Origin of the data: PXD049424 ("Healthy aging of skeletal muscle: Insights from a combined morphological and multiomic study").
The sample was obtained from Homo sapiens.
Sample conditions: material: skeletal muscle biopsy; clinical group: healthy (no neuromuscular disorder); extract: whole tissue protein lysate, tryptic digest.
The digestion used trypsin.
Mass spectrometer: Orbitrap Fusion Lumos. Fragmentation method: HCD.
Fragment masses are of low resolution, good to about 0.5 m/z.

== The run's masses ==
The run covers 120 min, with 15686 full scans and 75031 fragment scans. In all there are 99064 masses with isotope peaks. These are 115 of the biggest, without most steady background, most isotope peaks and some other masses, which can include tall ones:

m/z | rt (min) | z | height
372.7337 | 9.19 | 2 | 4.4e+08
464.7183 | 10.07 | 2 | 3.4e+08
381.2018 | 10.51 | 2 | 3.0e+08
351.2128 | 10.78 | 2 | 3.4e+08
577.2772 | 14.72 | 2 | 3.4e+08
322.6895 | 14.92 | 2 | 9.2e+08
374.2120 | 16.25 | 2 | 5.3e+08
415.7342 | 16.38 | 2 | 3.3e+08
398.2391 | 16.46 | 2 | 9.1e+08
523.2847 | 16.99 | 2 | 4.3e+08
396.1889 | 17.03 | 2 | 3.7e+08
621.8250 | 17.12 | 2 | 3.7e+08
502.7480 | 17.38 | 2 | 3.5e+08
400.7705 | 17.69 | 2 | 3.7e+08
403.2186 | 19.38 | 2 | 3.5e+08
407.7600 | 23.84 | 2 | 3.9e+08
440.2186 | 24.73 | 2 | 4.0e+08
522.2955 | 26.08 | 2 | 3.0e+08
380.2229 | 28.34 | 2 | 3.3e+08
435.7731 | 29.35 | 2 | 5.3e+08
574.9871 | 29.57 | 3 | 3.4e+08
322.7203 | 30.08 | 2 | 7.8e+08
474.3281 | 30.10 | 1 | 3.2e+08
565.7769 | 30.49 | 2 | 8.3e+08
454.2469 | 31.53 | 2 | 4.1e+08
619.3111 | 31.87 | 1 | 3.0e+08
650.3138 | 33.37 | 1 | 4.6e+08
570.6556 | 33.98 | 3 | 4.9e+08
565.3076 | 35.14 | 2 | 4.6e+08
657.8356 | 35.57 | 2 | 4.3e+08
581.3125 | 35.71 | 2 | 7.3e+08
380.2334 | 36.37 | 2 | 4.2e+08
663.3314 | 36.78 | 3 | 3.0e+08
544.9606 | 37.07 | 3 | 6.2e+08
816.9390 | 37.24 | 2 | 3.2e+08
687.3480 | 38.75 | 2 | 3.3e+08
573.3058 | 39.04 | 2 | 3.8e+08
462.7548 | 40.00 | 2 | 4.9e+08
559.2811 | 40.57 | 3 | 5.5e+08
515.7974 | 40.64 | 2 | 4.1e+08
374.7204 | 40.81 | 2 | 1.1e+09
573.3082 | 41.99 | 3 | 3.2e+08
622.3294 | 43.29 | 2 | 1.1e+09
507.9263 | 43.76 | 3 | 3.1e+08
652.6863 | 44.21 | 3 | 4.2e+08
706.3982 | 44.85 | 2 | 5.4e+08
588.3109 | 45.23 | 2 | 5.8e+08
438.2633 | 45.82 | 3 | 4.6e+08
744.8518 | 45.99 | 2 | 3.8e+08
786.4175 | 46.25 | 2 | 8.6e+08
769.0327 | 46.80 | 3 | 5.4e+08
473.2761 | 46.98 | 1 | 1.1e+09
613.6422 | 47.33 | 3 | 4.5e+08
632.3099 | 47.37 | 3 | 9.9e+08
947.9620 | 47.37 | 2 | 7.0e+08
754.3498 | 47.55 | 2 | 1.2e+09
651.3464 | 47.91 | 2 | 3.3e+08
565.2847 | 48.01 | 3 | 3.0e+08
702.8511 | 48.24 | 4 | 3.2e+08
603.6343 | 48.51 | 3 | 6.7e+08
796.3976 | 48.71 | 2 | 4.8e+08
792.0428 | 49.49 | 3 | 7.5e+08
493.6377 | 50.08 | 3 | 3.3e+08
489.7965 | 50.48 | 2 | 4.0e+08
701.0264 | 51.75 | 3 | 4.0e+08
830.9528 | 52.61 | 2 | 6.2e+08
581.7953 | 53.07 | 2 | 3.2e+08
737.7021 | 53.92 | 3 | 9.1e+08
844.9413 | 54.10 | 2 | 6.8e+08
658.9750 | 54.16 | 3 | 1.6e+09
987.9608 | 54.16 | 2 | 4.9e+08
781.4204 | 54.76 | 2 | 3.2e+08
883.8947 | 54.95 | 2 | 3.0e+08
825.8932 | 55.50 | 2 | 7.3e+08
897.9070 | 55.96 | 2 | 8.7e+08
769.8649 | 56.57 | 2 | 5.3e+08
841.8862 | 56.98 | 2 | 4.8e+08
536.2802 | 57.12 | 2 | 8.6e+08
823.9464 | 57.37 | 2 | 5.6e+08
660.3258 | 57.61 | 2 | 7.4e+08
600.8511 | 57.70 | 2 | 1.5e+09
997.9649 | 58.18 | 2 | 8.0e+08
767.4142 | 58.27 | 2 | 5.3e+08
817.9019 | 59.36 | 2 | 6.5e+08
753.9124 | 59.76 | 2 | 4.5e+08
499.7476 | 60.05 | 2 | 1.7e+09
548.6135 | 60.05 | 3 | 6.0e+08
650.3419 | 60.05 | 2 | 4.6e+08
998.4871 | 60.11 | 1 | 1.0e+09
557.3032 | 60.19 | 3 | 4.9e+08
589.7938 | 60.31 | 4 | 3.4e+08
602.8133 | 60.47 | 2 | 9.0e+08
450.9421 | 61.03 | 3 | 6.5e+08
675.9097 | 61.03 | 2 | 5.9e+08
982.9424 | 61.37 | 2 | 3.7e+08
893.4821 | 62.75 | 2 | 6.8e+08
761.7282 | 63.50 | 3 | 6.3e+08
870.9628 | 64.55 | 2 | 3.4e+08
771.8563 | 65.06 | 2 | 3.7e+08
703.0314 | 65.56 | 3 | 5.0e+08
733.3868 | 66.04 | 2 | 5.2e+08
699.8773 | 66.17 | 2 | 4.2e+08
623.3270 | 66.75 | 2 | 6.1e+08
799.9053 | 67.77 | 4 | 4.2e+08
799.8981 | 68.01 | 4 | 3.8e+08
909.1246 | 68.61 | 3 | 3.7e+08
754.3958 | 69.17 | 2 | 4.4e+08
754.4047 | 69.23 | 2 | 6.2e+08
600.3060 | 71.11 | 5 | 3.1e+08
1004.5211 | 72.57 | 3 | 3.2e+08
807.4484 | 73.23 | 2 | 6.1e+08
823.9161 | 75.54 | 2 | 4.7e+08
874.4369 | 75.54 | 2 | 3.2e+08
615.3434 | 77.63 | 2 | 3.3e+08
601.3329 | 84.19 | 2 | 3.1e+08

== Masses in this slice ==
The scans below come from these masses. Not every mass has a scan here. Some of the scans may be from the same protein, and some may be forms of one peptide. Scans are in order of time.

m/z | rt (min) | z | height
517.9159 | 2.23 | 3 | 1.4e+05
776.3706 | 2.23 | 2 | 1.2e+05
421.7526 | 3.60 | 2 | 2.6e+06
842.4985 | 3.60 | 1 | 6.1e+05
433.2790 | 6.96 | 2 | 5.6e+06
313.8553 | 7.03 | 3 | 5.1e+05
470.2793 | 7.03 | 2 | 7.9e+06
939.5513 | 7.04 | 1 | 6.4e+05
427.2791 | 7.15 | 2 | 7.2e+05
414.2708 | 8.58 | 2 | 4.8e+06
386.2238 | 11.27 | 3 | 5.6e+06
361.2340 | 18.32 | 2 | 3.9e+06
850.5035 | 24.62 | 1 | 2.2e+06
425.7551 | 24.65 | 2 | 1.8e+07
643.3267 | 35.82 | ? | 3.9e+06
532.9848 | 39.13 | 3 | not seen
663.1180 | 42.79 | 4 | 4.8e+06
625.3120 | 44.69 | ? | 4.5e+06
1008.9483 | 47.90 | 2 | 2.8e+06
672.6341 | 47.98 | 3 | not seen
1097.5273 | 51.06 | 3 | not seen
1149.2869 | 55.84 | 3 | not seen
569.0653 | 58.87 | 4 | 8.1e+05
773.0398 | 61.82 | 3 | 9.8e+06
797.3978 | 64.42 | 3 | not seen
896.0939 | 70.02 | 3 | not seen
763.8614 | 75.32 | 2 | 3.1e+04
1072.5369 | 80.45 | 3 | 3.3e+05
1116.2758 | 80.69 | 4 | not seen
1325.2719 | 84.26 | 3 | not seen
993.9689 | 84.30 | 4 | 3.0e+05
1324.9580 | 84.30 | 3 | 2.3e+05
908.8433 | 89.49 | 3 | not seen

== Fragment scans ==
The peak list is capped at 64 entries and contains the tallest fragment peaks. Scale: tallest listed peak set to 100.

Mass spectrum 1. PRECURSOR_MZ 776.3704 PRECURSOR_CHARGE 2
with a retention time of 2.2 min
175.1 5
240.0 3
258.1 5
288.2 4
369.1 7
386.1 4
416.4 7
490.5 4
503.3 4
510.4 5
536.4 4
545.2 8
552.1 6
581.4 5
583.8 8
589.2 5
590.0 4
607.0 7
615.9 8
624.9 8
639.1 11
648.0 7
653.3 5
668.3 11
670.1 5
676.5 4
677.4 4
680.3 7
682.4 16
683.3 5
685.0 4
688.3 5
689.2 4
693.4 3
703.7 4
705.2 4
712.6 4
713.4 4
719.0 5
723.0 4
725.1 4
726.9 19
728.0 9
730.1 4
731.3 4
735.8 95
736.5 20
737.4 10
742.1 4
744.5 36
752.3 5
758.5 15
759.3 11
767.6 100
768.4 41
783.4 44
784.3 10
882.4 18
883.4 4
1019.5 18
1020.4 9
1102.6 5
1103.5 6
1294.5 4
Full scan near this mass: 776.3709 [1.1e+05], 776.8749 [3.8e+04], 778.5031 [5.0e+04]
Best candidate: QEQM[+15.9949]HVTHEQIR (99%)
Protein: Titin (TTN, Q8WZ42)
Interpreted peaks: 175.1 [y1+]; 240.0 [b2-H2O+]; 258.1 [b2+]; 288.2 [y2+]; 369.1 [b3-NH3+]; 386.1 [b3+]; 510.4 [y8++]; 545.2 [y4+]; 583.8 [y9++]; 639.1 [y10-H2O++]; 648.0 [y10++]; 653.3 [b5-NH3+]; 670.1 [b5+]; 682.4 [y5+]; 683.3 [y5+ 13C]; 752.3 [b6-NH3+]; 767.6 [parent-H2O++]; 768.4 [parent-NH3++]; 783.4 [y6+]; 784.3 [y6+ 13C]; 882.4 [y7+]; 883.4 [y7+ 13C]; 1019.5 [y8+]; 1020.4 [y8+ 13C]; 1294.5 [y10+]

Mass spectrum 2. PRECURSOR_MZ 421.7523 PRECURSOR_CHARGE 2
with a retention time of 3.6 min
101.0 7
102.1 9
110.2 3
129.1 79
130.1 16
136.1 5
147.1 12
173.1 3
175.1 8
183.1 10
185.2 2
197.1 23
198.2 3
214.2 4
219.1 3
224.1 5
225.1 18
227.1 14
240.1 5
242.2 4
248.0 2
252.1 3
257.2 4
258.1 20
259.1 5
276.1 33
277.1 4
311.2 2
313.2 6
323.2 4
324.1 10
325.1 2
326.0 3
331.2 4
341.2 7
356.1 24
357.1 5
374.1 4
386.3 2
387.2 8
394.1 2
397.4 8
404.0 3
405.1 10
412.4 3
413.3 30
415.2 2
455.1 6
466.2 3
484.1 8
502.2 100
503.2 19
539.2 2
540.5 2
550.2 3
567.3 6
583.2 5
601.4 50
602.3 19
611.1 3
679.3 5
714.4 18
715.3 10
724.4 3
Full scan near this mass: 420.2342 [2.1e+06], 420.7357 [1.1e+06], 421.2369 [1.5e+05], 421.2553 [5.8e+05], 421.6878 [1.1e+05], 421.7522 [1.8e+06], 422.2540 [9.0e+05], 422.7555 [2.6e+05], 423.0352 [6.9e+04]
Best candidate: KIVPEEK (99%)
Protein: a variant or close relative of Titin (TTN, Q8WZ42)
Interpreted peaks: 101.0 [a1+]; 129.1 [y1-H2O+]; 147.1 [y1+]; 214.2 [a2+]; 224.1 [b2-H2O+]; 225.1 [b2-NH3+]; 242.2 [b2+]; 258.1 [y2-H2O+]; 276.1 [y2+]; 313.2 [a3+]; 323.2 [b3-H2O+]; 324.1 [b3-NH3+]; 341.2 [b3+]; 387.2 [y3-H2O+]; 405.1 [y3+]; 484.1 [y4-H2O+]; 502.2 [y4+]; 503.2 [y4+ 13C]; 550.2 [b5-NH3+]; 567.3 [b5+]; 583.2 [y5-H2O+]; 601.4 [y5+]; 602.3 [y5+ 13C]; 679.3 [b6-NH3+]; 714.4 [y6+]; 715.3 [y6+ 13C]

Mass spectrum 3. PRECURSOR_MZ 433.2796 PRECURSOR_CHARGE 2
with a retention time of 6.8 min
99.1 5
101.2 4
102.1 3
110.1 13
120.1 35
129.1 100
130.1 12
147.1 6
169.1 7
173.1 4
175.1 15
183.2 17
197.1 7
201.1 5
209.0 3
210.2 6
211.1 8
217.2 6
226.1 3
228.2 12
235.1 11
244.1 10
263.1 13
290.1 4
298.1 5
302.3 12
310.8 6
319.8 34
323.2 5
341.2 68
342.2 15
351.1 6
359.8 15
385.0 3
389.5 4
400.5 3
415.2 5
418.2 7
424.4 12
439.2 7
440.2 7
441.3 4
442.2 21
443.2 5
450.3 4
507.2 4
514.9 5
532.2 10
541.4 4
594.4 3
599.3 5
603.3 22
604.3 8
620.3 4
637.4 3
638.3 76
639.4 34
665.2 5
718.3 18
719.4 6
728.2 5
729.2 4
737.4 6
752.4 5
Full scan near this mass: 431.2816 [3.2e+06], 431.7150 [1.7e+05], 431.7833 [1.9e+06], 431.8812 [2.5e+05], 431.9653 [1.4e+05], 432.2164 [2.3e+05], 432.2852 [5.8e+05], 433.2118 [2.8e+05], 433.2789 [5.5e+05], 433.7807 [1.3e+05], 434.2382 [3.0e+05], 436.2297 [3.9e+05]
Best candidate: KVPVTPPK (99%)
Protein: a variant or close relative of Titin (TTN, Q8WZ42)
Interpreted peaks: 101.2 [a1+]; 129.1 [y1-H2O+]; 147.1 [y1+]; 210.2 [b2-H2O+]; 211.1 [b2-NH3+]; 226.1 [y2-H2O+]; 228.2 [b2+]; 244.1 [y2+]; 319.8 [y6++]; 323.2 [y3-H2O+]; 341.2 [y3+]; 424.4 [parent-H2O++]; 442.2 [y4+]; 443.2 [y4+ 13C]; 507.2 [b5-H2O+]; 541.4 [y5+]; 594.4 [a6+]; 620.3 [y6-H2O+]; 638.3 [y6+]; 639.4 [y6+ 13C]; 737.4 [y7+]

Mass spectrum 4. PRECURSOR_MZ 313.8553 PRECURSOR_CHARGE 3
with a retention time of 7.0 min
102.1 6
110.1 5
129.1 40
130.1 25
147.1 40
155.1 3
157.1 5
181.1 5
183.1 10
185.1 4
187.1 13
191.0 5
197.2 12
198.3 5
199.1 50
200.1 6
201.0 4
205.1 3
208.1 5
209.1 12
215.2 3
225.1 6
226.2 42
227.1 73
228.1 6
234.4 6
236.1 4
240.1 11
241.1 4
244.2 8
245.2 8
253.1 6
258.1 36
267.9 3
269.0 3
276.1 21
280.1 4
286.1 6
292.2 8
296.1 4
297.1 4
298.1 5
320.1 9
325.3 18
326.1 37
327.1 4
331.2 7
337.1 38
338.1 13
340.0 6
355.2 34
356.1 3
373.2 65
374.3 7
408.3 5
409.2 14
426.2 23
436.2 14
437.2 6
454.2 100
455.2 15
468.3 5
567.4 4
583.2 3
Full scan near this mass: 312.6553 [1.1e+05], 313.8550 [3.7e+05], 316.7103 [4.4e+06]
Best candidate: KPEVLPEK (99%)
Protein: a variant or close relative of Titin (TTN, Q8WZ42)
Interpreted peaks: 129.1 [y1-H2O+]; 147.1 [y1+]; 187.1 [y3++]; 208.1 [b2-H2O+]; 209.1 [b2-NH3+]; 226.2 [b2+]; 276.1 [y2+]; 337.1 [b3-H2O+]; 355.2 [b3+]; 373.2 [y3+]; 374.3 [y3+ 13C]; 436.2 [b4-H2O+]; 454.2 [b4+]; 455.2 [b4+ 13C]

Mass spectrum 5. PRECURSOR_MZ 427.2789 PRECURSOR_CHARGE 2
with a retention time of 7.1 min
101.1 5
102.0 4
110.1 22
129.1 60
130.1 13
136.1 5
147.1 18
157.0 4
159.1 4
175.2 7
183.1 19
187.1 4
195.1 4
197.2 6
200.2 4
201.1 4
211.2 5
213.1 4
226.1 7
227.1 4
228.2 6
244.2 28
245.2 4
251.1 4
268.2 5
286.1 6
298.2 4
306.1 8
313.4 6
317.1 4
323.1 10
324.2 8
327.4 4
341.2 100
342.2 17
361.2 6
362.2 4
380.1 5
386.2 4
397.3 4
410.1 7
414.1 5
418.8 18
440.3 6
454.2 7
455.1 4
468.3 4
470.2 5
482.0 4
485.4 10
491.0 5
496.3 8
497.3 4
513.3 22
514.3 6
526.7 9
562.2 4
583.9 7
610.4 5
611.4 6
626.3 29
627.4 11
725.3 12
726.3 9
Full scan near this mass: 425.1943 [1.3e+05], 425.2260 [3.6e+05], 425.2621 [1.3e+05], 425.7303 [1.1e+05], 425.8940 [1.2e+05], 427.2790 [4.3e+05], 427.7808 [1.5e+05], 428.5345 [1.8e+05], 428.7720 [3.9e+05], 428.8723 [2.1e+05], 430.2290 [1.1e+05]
Best candidate: KVSVVPPK (99%)
Protein: a variant or close relative of Titin (TTN, Q8WZ42)
Interpreted peaks: 101.1 [a1+]; 129.1 [y1-H2O+]; 147.1 [y1+]; 200.2 [a2+]; 211.2 [b2-NH3+]; 226.1 [y2-H2O+]; 228.2 [b2+]; 244.2 [y2+]; 298.2 [b3-NH3+]; 323.1 [y3-H2O+]; 341.2 [y3+]; 386.2 [a4+]; 397.3 [b4-NH3+]; 440.3 [y4+]; 496.3 [b5-NH3+]; 513.3 [b5+]; 514.3 [b5+ 13C]; 610.4 [b6+]; 626.3 [y6+]; 627.4 [y6+ 13C]; 725.3 [y7+]

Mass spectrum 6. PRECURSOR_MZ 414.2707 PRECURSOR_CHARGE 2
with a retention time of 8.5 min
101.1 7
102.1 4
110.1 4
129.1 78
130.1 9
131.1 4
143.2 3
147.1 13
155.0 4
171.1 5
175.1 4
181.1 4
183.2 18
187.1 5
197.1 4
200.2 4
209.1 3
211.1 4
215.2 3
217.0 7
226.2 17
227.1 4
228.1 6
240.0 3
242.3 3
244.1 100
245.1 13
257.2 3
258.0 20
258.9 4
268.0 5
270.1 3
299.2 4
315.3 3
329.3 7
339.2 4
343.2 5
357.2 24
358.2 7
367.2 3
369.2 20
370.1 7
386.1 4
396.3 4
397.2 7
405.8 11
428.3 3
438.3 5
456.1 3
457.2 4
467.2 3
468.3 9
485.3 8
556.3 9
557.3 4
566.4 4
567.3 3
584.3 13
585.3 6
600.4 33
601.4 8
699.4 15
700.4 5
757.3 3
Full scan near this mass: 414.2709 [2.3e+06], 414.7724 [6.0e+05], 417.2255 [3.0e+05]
Best candidate: KVSVAVPK (99%)
Protein: a variant or close relative of Titin (TTN, Q8WZ42)
Interpreted peaks: 101.1 [a1+]; 129.1 [y1-H2O+]; 147.1 [y1+]; 200.2 [a2+]; 211.1 [b2-NH3+]; 226.2 [y2-H2O+]; 228.1 [b2+]; 244.1 [y2+]; 315.3 [b3+]; 343.2 [y3+]; 467.2 [b5-H2O+]; 468.3 [b5-NH3+]; 485.3 [b5+]; 566.4 [b6-H2O+]; 584.3 [b6+]; 585.3 [b6+ 13C]; 600.4 [y6+]; 601.4 [y6+ 13C]; 699.4 [y7+]; 700.4 [y7+ 13C]

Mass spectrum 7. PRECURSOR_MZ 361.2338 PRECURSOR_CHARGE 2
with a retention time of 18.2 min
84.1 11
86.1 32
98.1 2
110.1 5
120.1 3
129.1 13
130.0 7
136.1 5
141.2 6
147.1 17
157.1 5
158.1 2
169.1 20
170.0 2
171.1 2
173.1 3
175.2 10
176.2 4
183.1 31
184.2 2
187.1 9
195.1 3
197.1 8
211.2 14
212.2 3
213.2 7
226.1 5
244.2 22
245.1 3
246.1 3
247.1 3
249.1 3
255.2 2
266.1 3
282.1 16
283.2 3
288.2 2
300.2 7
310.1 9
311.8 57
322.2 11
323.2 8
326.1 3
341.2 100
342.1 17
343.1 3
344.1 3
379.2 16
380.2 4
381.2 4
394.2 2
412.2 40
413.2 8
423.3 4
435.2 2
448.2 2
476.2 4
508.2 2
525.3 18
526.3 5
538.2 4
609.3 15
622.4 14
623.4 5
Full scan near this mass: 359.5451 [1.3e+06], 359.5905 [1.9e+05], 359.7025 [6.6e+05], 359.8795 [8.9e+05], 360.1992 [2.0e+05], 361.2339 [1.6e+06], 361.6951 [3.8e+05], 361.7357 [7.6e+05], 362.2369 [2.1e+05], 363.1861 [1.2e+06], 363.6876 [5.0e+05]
Best candidate: VPLAPPK (99%)
Protein: a variant or close relative of Titin (TTN, Q8WZ42)
Interpreted peaks: 86.1 [Imm-L/I]; 129.1 [y1-H2O+]; 147.1 [y1+]; 169.1 [a2+]; 197.1 [b2+]; 226.1 [y2-H2O+]; 244.2 [y2+]; 282.1 [a3+]; 310.1 [b3+]; 311.8 [y6++]; 341.2 [y3+]; 381.2 [b4+]; 412.2 [y4+]; 413.2 [y4+ 13C]; 525.3 [y5+]; 526.3 [y5+ 13C]; 622.4 [y6+]; 623.4 [y6+ 13C]

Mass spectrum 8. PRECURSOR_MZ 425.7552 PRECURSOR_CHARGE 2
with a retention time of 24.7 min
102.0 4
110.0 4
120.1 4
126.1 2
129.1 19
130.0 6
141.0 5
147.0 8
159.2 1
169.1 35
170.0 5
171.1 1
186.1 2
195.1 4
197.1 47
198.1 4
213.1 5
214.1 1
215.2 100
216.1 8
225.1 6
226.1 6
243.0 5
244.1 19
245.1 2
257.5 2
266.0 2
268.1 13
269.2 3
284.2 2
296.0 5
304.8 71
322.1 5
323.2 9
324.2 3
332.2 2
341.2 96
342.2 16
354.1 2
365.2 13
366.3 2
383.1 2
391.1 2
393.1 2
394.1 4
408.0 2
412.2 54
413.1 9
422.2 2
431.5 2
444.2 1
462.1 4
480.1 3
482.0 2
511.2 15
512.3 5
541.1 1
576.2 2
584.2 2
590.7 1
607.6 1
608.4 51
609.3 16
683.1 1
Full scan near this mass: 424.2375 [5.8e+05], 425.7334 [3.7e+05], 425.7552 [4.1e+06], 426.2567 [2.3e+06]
Best candidate: EIPVAPPK (99%)
Protein: a variant or close relative of Titin (TTN, Q8WZ42)
Interpreted peaks: 102.0 [a1+]; 129.1 [y1-H2O+]; 147.0 [y1+]; 215.2 [a2+]; 225.1 [b2-H2O+]; 243.0 [b2+]; 244.1 [y2+]; 304.8 [y6++]; 322.1 [b3-H2O+]; 323.2 [y3-H2O+]; 341.2 [y3+]; 412.2 [y4+]; 413.1 [y4+ 13C]; 511.2 [y5+]; 512.3 [y5+ 13C]; 608.4 [y6+]; 609.3 [y6+ 13C]

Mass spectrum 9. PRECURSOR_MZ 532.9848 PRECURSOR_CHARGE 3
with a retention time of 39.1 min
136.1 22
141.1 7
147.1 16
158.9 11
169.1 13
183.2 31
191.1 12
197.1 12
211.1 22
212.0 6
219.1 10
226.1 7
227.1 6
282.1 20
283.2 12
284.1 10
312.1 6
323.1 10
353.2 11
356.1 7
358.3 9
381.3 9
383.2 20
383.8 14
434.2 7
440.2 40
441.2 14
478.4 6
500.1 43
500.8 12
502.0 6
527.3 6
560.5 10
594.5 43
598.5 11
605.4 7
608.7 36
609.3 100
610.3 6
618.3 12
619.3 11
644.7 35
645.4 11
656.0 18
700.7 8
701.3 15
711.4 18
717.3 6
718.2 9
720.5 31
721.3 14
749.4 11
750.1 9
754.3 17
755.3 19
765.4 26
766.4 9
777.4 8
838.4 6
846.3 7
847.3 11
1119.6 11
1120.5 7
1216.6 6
Against scan 7, this peptide measures about 875.48 Da heavier. Shared peaks include scan 7's b2+, b4+ and y1+. Shifted by that mass, divided by the ion's charge: that scan's y2+ to 1119.6 (y10+ here), y3+ to 1216.6 (y11+ here), y6++ to 749.4 (y14++ here).
Best candidate: VPLAPPKEPEVPPVK (99%)
Protein: a variant or close relative of Titin (TTN, Q8WZ42)
Interpreted peaks: 147.1 [y1+]; 169.1 [a2+]; 197.1 [b2+]; 282.1 [a3+]; 353.2 [a4+]; 381.3 [b4+]; 383.2 [y7++]; 440.2 [y4+]; 441.2 [y4+ 13C]; 478.4 [b5+]; 500.1 [y14+++]; 560.5 [y10++]; 609.3 [y11++]; 644.7 [y12++]; 701.3 [y13++]; 749.4 [y14++]; 765.4 [y7+]; 766.4 [y7+ 13C]; 1119.6 [y10+]; 1120.5 [y10+ 13C]; 1216.6 [y11+]

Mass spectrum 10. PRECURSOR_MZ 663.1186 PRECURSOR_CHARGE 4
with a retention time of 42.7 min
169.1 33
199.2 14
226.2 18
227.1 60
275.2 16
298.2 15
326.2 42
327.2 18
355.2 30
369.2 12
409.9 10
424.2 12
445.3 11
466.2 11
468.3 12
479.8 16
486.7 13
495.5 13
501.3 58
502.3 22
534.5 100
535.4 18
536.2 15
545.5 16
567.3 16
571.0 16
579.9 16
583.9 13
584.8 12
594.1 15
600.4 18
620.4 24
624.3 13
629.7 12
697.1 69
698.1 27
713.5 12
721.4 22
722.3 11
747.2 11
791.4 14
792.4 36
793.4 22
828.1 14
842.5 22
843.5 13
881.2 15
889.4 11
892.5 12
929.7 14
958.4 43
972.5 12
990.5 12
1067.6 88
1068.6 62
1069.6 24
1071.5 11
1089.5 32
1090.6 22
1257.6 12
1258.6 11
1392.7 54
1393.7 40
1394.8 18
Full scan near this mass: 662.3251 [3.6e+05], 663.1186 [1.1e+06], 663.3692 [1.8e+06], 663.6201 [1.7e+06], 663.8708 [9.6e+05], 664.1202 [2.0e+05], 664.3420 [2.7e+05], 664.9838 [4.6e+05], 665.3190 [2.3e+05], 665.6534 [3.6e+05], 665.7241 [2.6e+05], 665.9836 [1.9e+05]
Best candidate: APPTKPEAPPATVPEVPQEIVPEKK (99%)
Protein: a variant or close relative of Titin (TTN, Q8WZ42)
Interpreted peaks: 169.1 [b2+]; 275.2 [y2+]; 445.3 [b9++]; 501.3 [y4+]; 502.3 [y4+ 13C]; 534.5 [y9++]; 571.0 [b12-H2O++]; 579.9 [b12++]; 583.9 [y10++]; 600.4 [y5+]; 620.4 [b13-H2O++ or y17+++]; 629.7 [b13++]; 697.1 [y12++]; 713.5 [y6+]; 721.4 [b7+]; 722.3 [b7+ 13C]; 792.4 [b8+]; 793.4 [b8+ 13C]; 828.1 [y23+++]; 842.5 [y7+]; 843.5 [y7+ 13C]; 881.2 [y16++]; 889.4 [b9+]; 929.7 [y17++]; 1067.6 [y9+]; 1068.6 [y9+ 13C]; 1257.6 [b13+]; 1258.6 [b13+ 13C]; 1392.7 [y12+]; 1393.7 [y12+ 13C]

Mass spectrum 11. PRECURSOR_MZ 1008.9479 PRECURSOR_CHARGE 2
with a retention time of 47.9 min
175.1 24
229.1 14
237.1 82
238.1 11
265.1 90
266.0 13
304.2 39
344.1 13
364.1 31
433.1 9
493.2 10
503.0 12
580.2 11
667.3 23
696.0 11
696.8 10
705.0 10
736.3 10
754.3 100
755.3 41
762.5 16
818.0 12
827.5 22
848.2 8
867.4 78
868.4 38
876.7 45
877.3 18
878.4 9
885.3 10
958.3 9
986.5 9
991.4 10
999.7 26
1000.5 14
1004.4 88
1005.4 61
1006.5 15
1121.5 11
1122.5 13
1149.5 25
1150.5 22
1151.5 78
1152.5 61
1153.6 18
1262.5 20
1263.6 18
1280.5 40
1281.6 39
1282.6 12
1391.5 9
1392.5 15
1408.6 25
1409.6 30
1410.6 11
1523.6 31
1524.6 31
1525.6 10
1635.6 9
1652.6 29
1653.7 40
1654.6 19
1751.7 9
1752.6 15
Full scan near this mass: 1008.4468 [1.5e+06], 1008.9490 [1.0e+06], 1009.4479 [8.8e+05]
Best candidate: TYVEDQ[+0.9840]EFHISSFEER (80%) or TYVEDQEFHISSFEER selected as M+1 (10%)
Deamidation and a 13C precursor both add about 1 Da.
Protein: Titin (TTN, Q8WZ42)
Interpreted peaks for the first candidate: 175.1 [y1+]; 237.1 [a2+]; 265.1 [b2+]; 304.2 [y2+]; 364.1 [b3+]; 433.1 [y3+]; 493.2 [b4+]; 503.0 [y8++]; 580.2 [y4+]; 667.3 [y5+]; 736.3 [y6-H2O+]; 754.3 [y6+]; 755.3 [y6+ 13C]; 827.5 [y13++]; 848.2 [b7-H2O+]; 867.4 [y7+]; 868.4 [y7+ 13C]; 876.7 [y14++]; 958.3 [y15++]; 986.5 [y8-H2O+]; 1004.4 [y8+]; 1005.4 [y8+ 13C]; 1122.5 [a9+]; 1150.5 [b9+]; 1151.5 [y9+]; 1152.5 [y9+ 13C]; 1262.5 [y10-H2O+]; 1280.5 [y10+]; 1281.6 [y10+ 13C]; 1391.5 [y11-H2O+]; 1392.5 [y11-NH3+]; 1409.6 [y11+]; 1410.6 [y11+ 13C]; 1524.6 [y12+]; 1525.6 [y12+ 13C]; 1635.6 [y13-H2O+]; 1653.7 [y13+]; 1654.6 [y13+ 13C]; 1752.6 [y14+]

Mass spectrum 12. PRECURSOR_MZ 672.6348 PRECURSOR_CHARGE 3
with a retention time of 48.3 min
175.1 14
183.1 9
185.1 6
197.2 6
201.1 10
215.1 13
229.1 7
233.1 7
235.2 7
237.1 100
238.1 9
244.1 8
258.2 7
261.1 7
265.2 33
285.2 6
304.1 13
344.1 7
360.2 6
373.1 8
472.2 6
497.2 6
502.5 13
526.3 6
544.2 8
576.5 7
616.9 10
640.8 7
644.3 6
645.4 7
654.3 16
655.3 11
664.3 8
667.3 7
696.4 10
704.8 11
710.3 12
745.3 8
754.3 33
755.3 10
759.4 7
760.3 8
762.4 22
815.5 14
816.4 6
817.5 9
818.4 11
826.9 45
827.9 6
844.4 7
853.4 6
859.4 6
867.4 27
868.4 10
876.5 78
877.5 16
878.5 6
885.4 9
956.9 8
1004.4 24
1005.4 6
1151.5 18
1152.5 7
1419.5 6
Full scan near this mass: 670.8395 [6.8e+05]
Best candidate: TYVEDQEFHISSFEER (99%)
Protein: Titin (TTN, Q8WZ42)
Interpreted peaks: 175.1 [y1+]; 237.1 [a2+]; 265.2 [b2+]; 304.1 [y2+]; 502.5 [y8++ or y12-H2O+++]; 576.5 [y9++]; 640.8 [y10++]; 667.3 [y5+]; 704.8 [y11++]; 754.3 [y6+]; 755.3 [y6+ 13C]; 762.4 [y12++]; 826.9 [y13++]; 867.4 [y7+]; 868.4 [y7+ 13C]; 876.5 [y14++]; 1004.4 [y8+]; 1005.4 [y8+ 13C]; 1151.5 [y9+]; 1152.5 [y9+ 13C]

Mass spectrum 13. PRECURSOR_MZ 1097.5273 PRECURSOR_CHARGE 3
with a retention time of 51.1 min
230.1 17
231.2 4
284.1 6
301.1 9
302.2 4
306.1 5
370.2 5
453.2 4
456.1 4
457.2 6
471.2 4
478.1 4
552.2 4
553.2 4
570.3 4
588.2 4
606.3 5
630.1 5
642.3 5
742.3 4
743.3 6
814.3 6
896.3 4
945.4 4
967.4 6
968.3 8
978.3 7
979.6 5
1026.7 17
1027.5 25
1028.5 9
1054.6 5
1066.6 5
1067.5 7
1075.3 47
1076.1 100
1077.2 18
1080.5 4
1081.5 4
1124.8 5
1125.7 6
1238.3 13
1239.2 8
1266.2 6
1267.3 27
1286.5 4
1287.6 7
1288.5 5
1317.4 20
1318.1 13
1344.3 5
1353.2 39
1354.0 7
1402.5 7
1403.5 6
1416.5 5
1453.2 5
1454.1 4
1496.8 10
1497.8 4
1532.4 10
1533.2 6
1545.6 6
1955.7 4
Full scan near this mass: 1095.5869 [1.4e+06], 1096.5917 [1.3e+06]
Best candidate: TQASTVATGPEVPPPWKQEGYVASSSEAEMR (90%)
Protein: Titin (TTN, Q8WZ42)
Interpreted peaks: 230.1 [b2+]; 284.1 [b3-NH3+]; 301.1 [b3+]; 306.1 [y2+]; 370.2 [b4-H2O+]; 471.2 [b5-H2O+]; 570.3 [b6-H2O+]; 588.2 [b6+]; 642.3 [b7-NH3+]; 742.3 [b8-H2O+]; 743.3 [b8-NH3+]; 967.4 [y9+]; 978.3 [y17++]; 1026.7 [y18++]; 1075.3 [y19++]; 1124.8 [y20++]; 1266.2 [y23++]; 1286.5 [y12+]

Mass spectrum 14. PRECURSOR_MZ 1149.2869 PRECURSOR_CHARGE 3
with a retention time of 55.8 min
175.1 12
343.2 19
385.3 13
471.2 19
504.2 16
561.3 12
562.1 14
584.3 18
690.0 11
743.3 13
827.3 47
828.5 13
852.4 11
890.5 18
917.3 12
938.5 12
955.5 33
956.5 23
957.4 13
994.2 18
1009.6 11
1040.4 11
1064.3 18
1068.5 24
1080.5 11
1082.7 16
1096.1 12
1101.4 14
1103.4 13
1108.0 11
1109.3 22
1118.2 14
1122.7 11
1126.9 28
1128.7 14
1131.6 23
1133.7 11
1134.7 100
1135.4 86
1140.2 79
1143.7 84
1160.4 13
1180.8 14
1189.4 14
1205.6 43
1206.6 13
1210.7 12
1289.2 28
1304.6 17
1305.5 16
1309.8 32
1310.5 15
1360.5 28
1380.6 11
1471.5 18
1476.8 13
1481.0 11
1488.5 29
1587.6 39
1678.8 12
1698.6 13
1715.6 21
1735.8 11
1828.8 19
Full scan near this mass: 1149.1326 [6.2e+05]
Best candidate: VREPVISAVEQTAQRTTTTAVHIQPAQEQVR selected as M+2 (95%)
Protein: Titin (TTN, Q8WZ42)
Interpreted peaks: 175.1 [y1+]; 385.3 [b3+]; 827.3 [y7+]; 828.5 [y7+ 13C]; 852.4 [b8+]; 890.5 [y16++]; 938.5 [y8-NH3+]; 955.5 [y8+]; 956.5 [y8+ 13C]; 1068.5 [y9+]; 1080.5 [b10+]; 1205.6 [y10+]; 1206.6 [y10+ 13C]; 1304.6 [y11+]; 1305.5 [y11+ 13C]; 1380.6 [b13+]; 1476.8 [y13+]; 1678.8 [y15+]

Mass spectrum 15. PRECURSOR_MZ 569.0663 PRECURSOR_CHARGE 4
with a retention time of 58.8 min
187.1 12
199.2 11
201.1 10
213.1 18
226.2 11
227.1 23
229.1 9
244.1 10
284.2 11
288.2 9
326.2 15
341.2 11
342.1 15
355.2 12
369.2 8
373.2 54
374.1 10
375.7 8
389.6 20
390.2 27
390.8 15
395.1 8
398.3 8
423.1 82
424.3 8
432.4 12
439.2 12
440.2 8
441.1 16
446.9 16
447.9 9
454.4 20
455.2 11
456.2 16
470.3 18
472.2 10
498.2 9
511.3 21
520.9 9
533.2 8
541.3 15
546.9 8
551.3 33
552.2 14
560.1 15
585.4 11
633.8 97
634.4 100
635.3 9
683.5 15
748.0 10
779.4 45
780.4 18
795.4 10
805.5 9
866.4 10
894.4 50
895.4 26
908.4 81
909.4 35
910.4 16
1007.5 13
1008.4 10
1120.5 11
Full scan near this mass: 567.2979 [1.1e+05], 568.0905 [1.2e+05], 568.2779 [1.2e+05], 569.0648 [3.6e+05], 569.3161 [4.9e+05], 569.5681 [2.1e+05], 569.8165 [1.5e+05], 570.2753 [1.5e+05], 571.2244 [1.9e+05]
Best candidate: KPEVLPDEVPEALREVVPEK (99%)
Protein: a variant or close relative of Titin (TTN, Q8WZ42)
Interpreted peaks: 187.1 [y3++]; 226.2 [b2+]; 284.2 [b5++]; 355.2 [b3+]; 373.2 [y3+]; 374.1 [y3+ 13C]; 423.1 [y11+++]; 456.2 [y12+++]; 472.2 [y4+]; 520.9 [y9++]; 585.4 [y10++]; 633.8 [y11++]; 748.0 [y13++]; 779.4 [b7+]; 780.4 [b7+ 13C]; 805.5 [y14++]; 908.4 [b8+]; 909.4 [b8+ 13C]; 1007.5 [b9+]; 1008.4 [b9+ 13C]

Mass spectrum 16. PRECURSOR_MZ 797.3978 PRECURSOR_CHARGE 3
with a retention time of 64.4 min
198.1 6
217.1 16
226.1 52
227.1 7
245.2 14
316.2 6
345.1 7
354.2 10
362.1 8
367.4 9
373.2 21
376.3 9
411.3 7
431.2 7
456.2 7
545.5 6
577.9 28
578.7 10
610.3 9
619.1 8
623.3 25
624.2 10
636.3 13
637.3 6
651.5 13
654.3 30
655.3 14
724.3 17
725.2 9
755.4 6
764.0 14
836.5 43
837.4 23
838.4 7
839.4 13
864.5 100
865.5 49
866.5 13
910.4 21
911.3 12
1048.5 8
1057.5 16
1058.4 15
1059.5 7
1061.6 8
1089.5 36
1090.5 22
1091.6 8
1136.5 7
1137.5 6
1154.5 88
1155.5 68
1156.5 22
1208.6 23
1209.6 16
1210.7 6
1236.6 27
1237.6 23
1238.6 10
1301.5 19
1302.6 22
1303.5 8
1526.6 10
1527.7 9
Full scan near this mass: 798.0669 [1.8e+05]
Best candidate: VRAEPTPLPQFPFADTPDTYK (90%)
Protein: Titin (TTN, Q8WZ42)
Interpreted peaks: 376.3 [b7++]; 411.3 [y3+]; 456.2 [b4+]; 545.5 [b10++]; 577.9 [y10++]; 610.3 [b11-NH3++ or b11-H2O++]; 619.1 [b11++]; 623.3 [y5+]; 624.2 [y5+ 13C]; 636.3 [b6-H2O+]; 651.5 [y11++]; 654.3 [b6+]; 655.3 [b6+ 13C]; 724.3 [y6+]; 725.2 [y6+ 13C]; 764.0 [y13++]; 836.5 [a8+]; 839.4 [y7+]; 864.5 [b8+]; 865.5 [b8+ 13C]; 910.4 [y8+]; 911.3 [y8+ 13C]; 1057.5 [y9+]; 1089.5 [b10+]; 1090.5 [b10+ 13C]; 1136.5 [y10-H2O+]; 1154.5 [y10+]; 1155.5 [y10+ 13C]; 1236.6 [b11+]; 1237.6 [b11+ 13C]; 1301.5 [y11+]; 1526.6 [y13+]; 1527.7 [y13+ 13C]

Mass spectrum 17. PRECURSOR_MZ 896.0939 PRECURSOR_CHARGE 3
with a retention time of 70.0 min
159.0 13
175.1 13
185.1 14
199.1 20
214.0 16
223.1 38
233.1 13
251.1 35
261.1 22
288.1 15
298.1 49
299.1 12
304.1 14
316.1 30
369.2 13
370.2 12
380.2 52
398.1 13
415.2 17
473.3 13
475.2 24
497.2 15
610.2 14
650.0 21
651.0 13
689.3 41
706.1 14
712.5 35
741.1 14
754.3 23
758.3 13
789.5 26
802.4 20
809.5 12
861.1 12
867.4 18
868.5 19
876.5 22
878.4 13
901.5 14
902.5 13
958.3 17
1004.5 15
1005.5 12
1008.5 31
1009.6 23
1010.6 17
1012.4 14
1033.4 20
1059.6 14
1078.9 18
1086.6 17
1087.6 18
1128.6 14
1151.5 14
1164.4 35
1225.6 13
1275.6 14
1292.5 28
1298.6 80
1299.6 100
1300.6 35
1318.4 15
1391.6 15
Relative to scan 12, the neutral mass is about 670.38 Da heavier. The peaks in common include that scan's y1+, y2+, y6+, y7+, y8+, y9+ and y14++.
Best candidate: DTVVVR[+0.9840]TYVEDQEFHISSFEER (85%) or anything else (15%)
Protein: Titin (TTN, Q8WZ42)
Interpreted peaks: 175.1 [y1+]; 199.1 [b2-H2O+]; 288.1 [a3+]; 298.1 [b3-H2O+]; 304.1 [y2+]; 316.1 [b3+]; 415.2 [b4+ or y3-H2O+]; 754.3 [y6+]; 758.3 [y18+++]; 867.4 [y7+]; 876.5 [y14++]; 901.5 [b15-H2O++]; 958.3 [y15++ or b16-H2O++]; 1004.5 [y8+]; 1008.5 [y16++]; 1151.5 [y9+]

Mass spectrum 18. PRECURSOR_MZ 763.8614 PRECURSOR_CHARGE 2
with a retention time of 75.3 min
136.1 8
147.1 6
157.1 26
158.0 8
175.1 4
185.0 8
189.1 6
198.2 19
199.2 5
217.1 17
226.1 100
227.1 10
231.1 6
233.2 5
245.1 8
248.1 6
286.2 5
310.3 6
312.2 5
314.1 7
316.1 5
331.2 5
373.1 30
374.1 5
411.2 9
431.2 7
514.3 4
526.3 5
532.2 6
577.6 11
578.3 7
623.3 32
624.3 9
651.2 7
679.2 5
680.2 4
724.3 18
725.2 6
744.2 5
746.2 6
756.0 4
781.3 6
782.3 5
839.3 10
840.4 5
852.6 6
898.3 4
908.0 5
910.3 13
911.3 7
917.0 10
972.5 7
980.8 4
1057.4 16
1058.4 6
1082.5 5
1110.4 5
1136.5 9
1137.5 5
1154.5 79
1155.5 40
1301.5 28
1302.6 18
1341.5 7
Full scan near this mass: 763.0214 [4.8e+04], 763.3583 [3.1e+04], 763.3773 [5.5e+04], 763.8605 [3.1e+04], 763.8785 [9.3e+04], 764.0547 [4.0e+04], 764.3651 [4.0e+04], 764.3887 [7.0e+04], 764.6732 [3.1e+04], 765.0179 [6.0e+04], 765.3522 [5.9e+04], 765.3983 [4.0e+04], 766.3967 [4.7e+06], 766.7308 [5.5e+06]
Relative to scan 16, the neutral mass is about 863.46 Da lighter. The peaks in common include that scan's y6+, y7+, y8+, y9+, y10+, y10++, y11+ and y11++. Shifted by that mass: scan 16's b10+ to 226.1 (b2+ here), b11+ to 373.1 (b3+ here).
Best candidate: PQFPFADTPDTYK (99%)
Protein: Titin (TTN, Q8WZ42)
Interpreted peaks: 136.1 [Imm-Y]; 147.1 [y1+]; 198.2 [a2+]; 226.1 [b2+]; 310.3 [y2+]; 373.1 [b3+]; 374.1 [b3+ 13C]; 411.2 [y3+]; 526.3 [y4+]; 577.6 [y10++]; 623.3 [y5+]; 624.3 [y5+ 13C]; 651.2 [y11++]; 724.3 [y6+]; 725.2 [y6+ 13C]; 839.3 [y7+]; 840.4 [y7+ 13C]; 910.3 [y8+]; 911.3 [y8+ 13C]; 1057.4 [y9+]; 1058.4 [y9+ 13C]; 1136.5 [y10-H2O+]; 1154.5 [y10+]; 1155.5 [y10+ 13C]; 1301.5 [y11+]; 1302.6 [y11+ 13C]

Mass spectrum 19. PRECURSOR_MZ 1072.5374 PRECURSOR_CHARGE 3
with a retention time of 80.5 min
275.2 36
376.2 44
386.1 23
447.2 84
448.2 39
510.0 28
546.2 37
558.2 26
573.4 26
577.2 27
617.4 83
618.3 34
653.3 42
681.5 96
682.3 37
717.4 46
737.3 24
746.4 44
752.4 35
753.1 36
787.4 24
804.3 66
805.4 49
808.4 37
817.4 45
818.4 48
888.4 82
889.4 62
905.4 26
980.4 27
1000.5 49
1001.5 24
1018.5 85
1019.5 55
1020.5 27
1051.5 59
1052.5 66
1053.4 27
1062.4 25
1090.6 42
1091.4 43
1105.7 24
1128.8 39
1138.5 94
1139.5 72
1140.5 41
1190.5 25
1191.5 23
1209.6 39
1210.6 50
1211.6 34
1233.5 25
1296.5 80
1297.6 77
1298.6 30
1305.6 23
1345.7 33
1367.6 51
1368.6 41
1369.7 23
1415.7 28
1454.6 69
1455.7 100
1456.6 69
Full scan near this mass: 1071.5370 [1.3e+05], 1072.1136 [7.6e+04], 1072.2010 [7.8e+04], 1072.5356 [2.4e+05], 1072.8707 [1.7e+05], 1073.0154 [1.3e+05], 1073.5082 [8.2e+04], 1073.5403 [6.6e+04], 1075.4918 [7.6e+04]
Best candidate: YGVQEQVTISGAAGAAASVSASASYAAEAVATGAK selected as M+1 (90%)
Protein: Titin (TTN, Q8WZ42)
Interpreted peaks: 275.2 [y3+]; 376.2 [y4+]; 447.2 [y5+]; 510.0 [b9++]; 546.2 [y6+]; 577.2 [b5+]; 617.4 [y7+]; 618.3 [y7+ 13C]; 746.4 [y8+]; 787.4 [b7-NH3+]; 804.3 [b7+]; 817.4 [y9+]; 888.4 [y10+]; 905.4 [b8+]; 1000.5 [b9-H2O+]; 1018.5 [b9+]; 1019.5 [b9+ 13C]; 1051.5 [y11+]; 1105.7 [b10+]; 1138.5 [y12+]; 1139.5 [y12+ 13C]; 1190.5 [b26-H2O++]; 1209.6 [y13+]; 1233.5 [b12+]; 1296.5 [y14+]; 1297.6 [y14+ 13C]; 1367.6 [y15+]; 1368.6 [y15+ 13C]; 1415.7 [b15-NH3+]; 1454.6 [y16+]

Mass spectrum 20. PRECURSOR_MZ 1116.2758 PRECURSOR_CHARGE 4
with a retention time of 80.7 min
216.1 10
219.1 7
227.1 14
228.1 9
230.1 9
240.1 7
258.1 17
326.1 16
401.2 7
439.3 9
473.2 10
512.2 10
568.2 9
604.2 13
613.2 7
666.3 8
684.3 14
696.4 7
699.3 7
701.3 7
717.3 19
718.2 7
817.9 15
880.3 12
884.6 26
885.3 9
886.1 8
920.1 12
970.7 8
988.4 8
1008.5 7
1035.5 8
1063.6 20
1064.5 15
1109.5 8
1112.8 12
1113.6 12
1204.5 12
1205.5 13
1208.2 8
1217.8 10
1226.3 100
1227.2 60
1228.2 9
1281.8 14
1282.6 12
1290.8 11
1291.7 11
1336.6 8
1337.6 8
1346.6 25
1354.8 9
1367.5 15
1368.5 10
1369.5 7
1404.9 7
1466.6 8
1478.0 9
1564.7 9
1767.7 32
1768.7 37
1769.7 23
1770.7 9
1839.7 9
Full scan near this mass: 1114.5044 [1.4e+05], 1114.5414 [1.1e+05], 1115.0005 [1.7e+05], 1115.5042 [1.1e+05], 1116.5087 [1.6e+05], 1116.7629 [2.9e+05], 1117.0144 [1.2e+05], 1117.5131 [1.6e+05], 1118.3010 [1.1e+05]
Best candidate: unknown

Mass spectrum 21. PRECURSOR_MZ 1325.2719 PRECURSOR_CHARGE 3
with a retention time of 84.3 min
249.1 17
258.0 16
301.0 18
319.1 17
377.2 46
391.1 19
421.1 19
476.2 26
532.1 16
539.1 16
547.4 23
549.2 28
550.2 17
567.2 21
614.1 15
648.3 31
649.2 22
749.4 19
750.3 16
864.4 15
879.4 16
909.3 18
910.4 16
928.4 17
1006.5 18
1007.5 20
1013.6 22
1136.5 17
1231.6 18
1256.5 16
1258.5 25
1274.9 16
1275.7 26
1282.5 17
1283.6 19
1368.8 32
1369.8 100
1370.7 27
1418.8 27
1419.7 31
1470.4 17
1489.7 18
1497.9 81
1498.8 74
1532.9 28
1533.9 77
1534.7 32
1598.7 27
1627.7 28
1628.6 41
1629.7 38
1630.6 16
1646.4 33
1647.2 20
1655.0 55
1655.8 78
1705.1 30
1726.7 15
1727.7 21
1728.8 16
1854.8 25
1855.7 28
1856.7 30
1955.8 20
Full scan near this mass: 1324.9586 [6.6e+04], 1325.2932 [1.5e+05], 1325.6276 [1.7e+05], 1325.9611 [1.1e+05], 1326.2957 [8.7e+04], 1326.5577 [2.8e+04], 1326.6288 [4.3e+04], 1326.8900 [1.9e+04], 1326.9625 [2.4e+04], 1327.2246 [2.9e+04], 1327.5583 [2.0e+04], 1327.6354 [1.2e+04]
Best candidate: no reliable match

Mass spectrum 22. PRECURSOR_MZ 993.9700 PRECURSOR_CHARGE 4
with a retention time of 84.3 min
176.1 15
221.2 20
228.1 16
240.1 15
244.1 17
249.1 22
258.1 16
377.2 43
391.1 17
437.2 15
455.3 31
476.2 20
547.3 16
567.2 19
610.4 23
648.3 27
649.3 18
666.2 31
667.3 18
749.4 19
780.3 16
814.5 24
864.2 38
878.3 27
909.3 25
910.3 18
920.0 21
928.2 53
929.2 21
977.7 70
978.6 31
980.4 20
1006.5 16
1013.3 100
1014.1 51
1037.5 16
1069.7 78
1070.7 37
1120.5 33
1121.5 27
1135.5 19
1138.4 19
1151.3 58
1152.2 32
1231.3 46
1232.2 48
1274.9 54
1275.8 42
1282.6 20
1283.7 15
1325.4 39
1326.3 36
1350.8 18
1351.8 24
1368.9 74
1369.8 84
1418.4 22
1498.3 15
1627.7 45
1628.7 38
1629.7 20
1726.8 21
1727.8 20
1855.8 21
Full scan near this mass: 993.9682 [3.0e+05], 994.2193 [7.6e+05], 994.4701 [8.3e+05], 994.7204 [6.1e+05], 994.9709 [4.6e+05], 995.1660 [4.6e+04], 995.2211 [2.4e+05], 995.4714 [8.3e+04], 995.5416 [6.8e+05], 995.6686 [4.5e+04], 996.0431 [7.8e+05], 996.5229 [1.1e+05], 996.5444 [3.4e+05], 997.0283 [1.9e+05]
Best candidate: FTC[+57.0215]SAVNEAGTVSTSC[+57.0215]YLAVQVSEEFEKETTAVTEK (90%)
Protein: Titin (TTN, Q8WZ42)
Interpreted peaks: 221.2 [a2+]; 249.1 [b2+]; 258.1 [y2-H2O+]; 377.2 [y3+]; 391.1 [b3-H2O+]; 455.3 [b8++]; 476.2 [y4+]; 547.3 [y5+]; 567.2 [b5+]; 648.3 [y6+]; 666.2 [b6+]; 749.4 [y7+]; 780.3 [b7+]; 814.5 [y14++]; 864.2 [y15++]; 878.3 [y8+]; 909.3 [b8+]; 910.3 [b8+ 13C]; 928.2 [y16++]; 977.7 [y17++]; 980.4 [b9+]; 1006.5 [y9+]; 1013.3 [y18++]; 1037.5 [b10+]; 1069.7 [y19++]; 1120.5 [b11-H2O+]; 1135.5 [y10+]; 1138.4 [b11+]; 1151.3 [y20++]; 1231.3 [y21++]; 1274.9 [y22++]; 1282.6 [y11+]; 1283.7 [y11+ 13C]; 1325.4 [y23++]; 1368.9 [y24++]; 1418.4 [y25++]; 1627.7 [y14+]; 1628.7 [y14+ 13C]; 1726.8 [y15+]; 1727.8 [y15+ 13C]

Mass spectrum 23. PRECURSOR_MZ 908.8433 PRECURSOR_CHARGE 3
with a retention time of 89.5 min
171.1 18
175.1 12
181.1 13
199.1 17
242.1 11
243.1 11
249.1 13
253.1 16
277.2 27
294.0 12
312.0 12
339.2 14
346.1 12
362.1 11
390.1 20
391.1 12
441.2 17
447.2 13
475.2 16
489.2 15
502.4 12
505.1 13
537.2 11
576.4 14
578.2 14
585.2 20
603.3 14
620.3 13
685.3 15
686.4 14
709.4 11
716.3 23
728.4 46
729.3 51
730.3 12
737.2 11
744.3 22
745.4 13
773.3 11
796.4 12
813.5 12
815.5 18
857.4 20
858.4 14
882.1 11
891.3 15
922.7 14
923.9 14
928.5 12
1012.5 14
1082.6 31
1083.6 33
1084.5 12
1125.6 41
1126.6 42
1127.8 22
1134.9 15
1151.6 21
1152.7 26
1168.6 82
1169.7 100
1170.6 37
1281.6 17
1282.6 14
Best candidate: LYVEPAAPLGAPTYIPTLEPVSR[+0.9840]IR (40%) or anything else (60%)
Protein: Titin (TTN, Q8WZ42), if the peptide is right
Interpreted peaks: 175.1 [y1+]; 249.1 [a2+]; 277.2 [b2+]; 505.1 [b4+]; 716.3 [a7+]; 728.4 [y6+]; 744.3 [b7+]; 745.4 [b7+ 13C]; 773.3 [y13++]; 857.4 [y7+]; 858.4 [y7+ 13C]; 1082.6 [b11+]; 1168.6 [y10+]; 1281.6 [y11+]; 1282.6 [y11+ 13C]

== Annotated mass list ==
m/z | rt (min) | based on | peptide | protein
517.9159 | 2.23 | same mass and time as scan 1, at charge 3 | QEQM[+15.9949]HVTHEQIR | TTN
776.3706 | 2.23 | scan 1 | QEQM[+15.9949]HVTHEQIR | TTN
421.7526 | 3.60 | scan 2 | KIVPEEK | a variant or close relative of TTN
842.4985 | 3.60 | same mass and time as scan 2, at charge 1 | KIVPEEK | a variant or close relative of TTN
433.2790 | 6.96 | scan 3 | KVPVTPPK | a variant or close relative of TTN
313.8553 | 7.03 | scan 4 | KPEVLPEK | a variant or close relative of TTN
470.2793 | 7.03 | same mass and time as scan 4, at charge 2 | KPEVLPEK | a variant or close relative of TTN
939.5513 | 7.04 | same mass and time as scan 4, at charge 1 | KPEVLPEK | a variant or close relative of TTN
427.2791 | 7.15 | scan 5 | KVSVVPPK | a variant or close relative of TTN
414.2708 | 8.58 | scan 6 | KVSVAVPK | a variant or close relative of TTN
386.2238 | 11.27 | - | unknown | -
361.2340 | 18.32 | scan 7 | VPLAPPK | a variant or close relative of TTN
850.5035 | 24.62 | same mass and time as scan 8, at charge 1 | EIPVAPPK | a variant or close relative of TTN
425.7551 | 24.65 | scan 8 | EIPVAPPK | a variant or close relative of TTN
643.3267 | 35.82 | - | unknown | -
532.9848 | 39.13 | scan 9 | VPLAPPKEPEVPPVK | a variant or close relative of TTN
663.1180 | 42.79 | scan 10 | APPTKPEAPPATVPEVPQEIVPEKK | a variant or close relative of TTN
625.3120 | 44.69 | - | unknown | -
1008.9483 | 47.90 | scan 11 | TYVEDQ[+0.9840]EFHISSFEER (uncertain) | TTN
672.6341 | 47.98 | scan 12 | TYVEDQEFHISSFEER | TTN
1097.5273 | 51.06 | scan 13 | TQASTVATGPEVPPPWKQEGYVASSSEAEMR | TTN
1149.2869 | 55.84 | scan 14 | VREPVISAVEQTAQRTTTTAVHIQPAQEQVR selected as M+2 | TTN
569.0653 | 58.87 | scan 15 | KPEVLPDEVPEALREVVPEK | a variant or close relative of TTN
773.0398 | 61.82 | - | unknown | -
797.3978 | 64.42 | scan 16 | VRAEPTPLPQFPFADTPDTYK | TTN
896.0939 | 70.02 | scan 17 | DTVVVR[+0.9840]TYVEDQEFHISSFEER | TTN
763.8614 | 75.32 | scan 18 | PQFPFADTPDTYK | TTN
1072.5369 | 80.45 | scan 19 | YGVQEQVTISGAAGAAASVSASASYAAEAVATGAK selected as M+1 | TTN
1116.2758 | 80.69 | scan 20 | unknown | -
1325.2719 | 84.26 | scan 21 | unknown | -
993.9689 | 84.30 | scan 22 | FTC[+57.0215]SAVNEAGTVSTSC[+57.0215]YLAVQVSEEFEKETTAVTEK | TTN
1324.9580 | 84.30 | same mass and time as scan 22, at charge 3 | FTC[+57.0215]SAVNEAGTVSTSC[+57.0215]YLAVQVSEEFEKETTAVTEK | TTN
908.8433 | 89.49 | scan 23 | LYVEPAAPLGAPTYIPTLEPVSR[+0.9840]IR (only a guess) | TTN, if the peptide is right

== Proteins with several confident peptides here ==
- Scans 1, 2, 3, 4, 5, 6, 7, 8, 9, 10, 11, 12, 13, 14, 15, 16, 17, 18, 19 and 22: 19 peptides of Titin (TTN, Q8WZ42) or of its close relatives. Scan 23 may belong here too.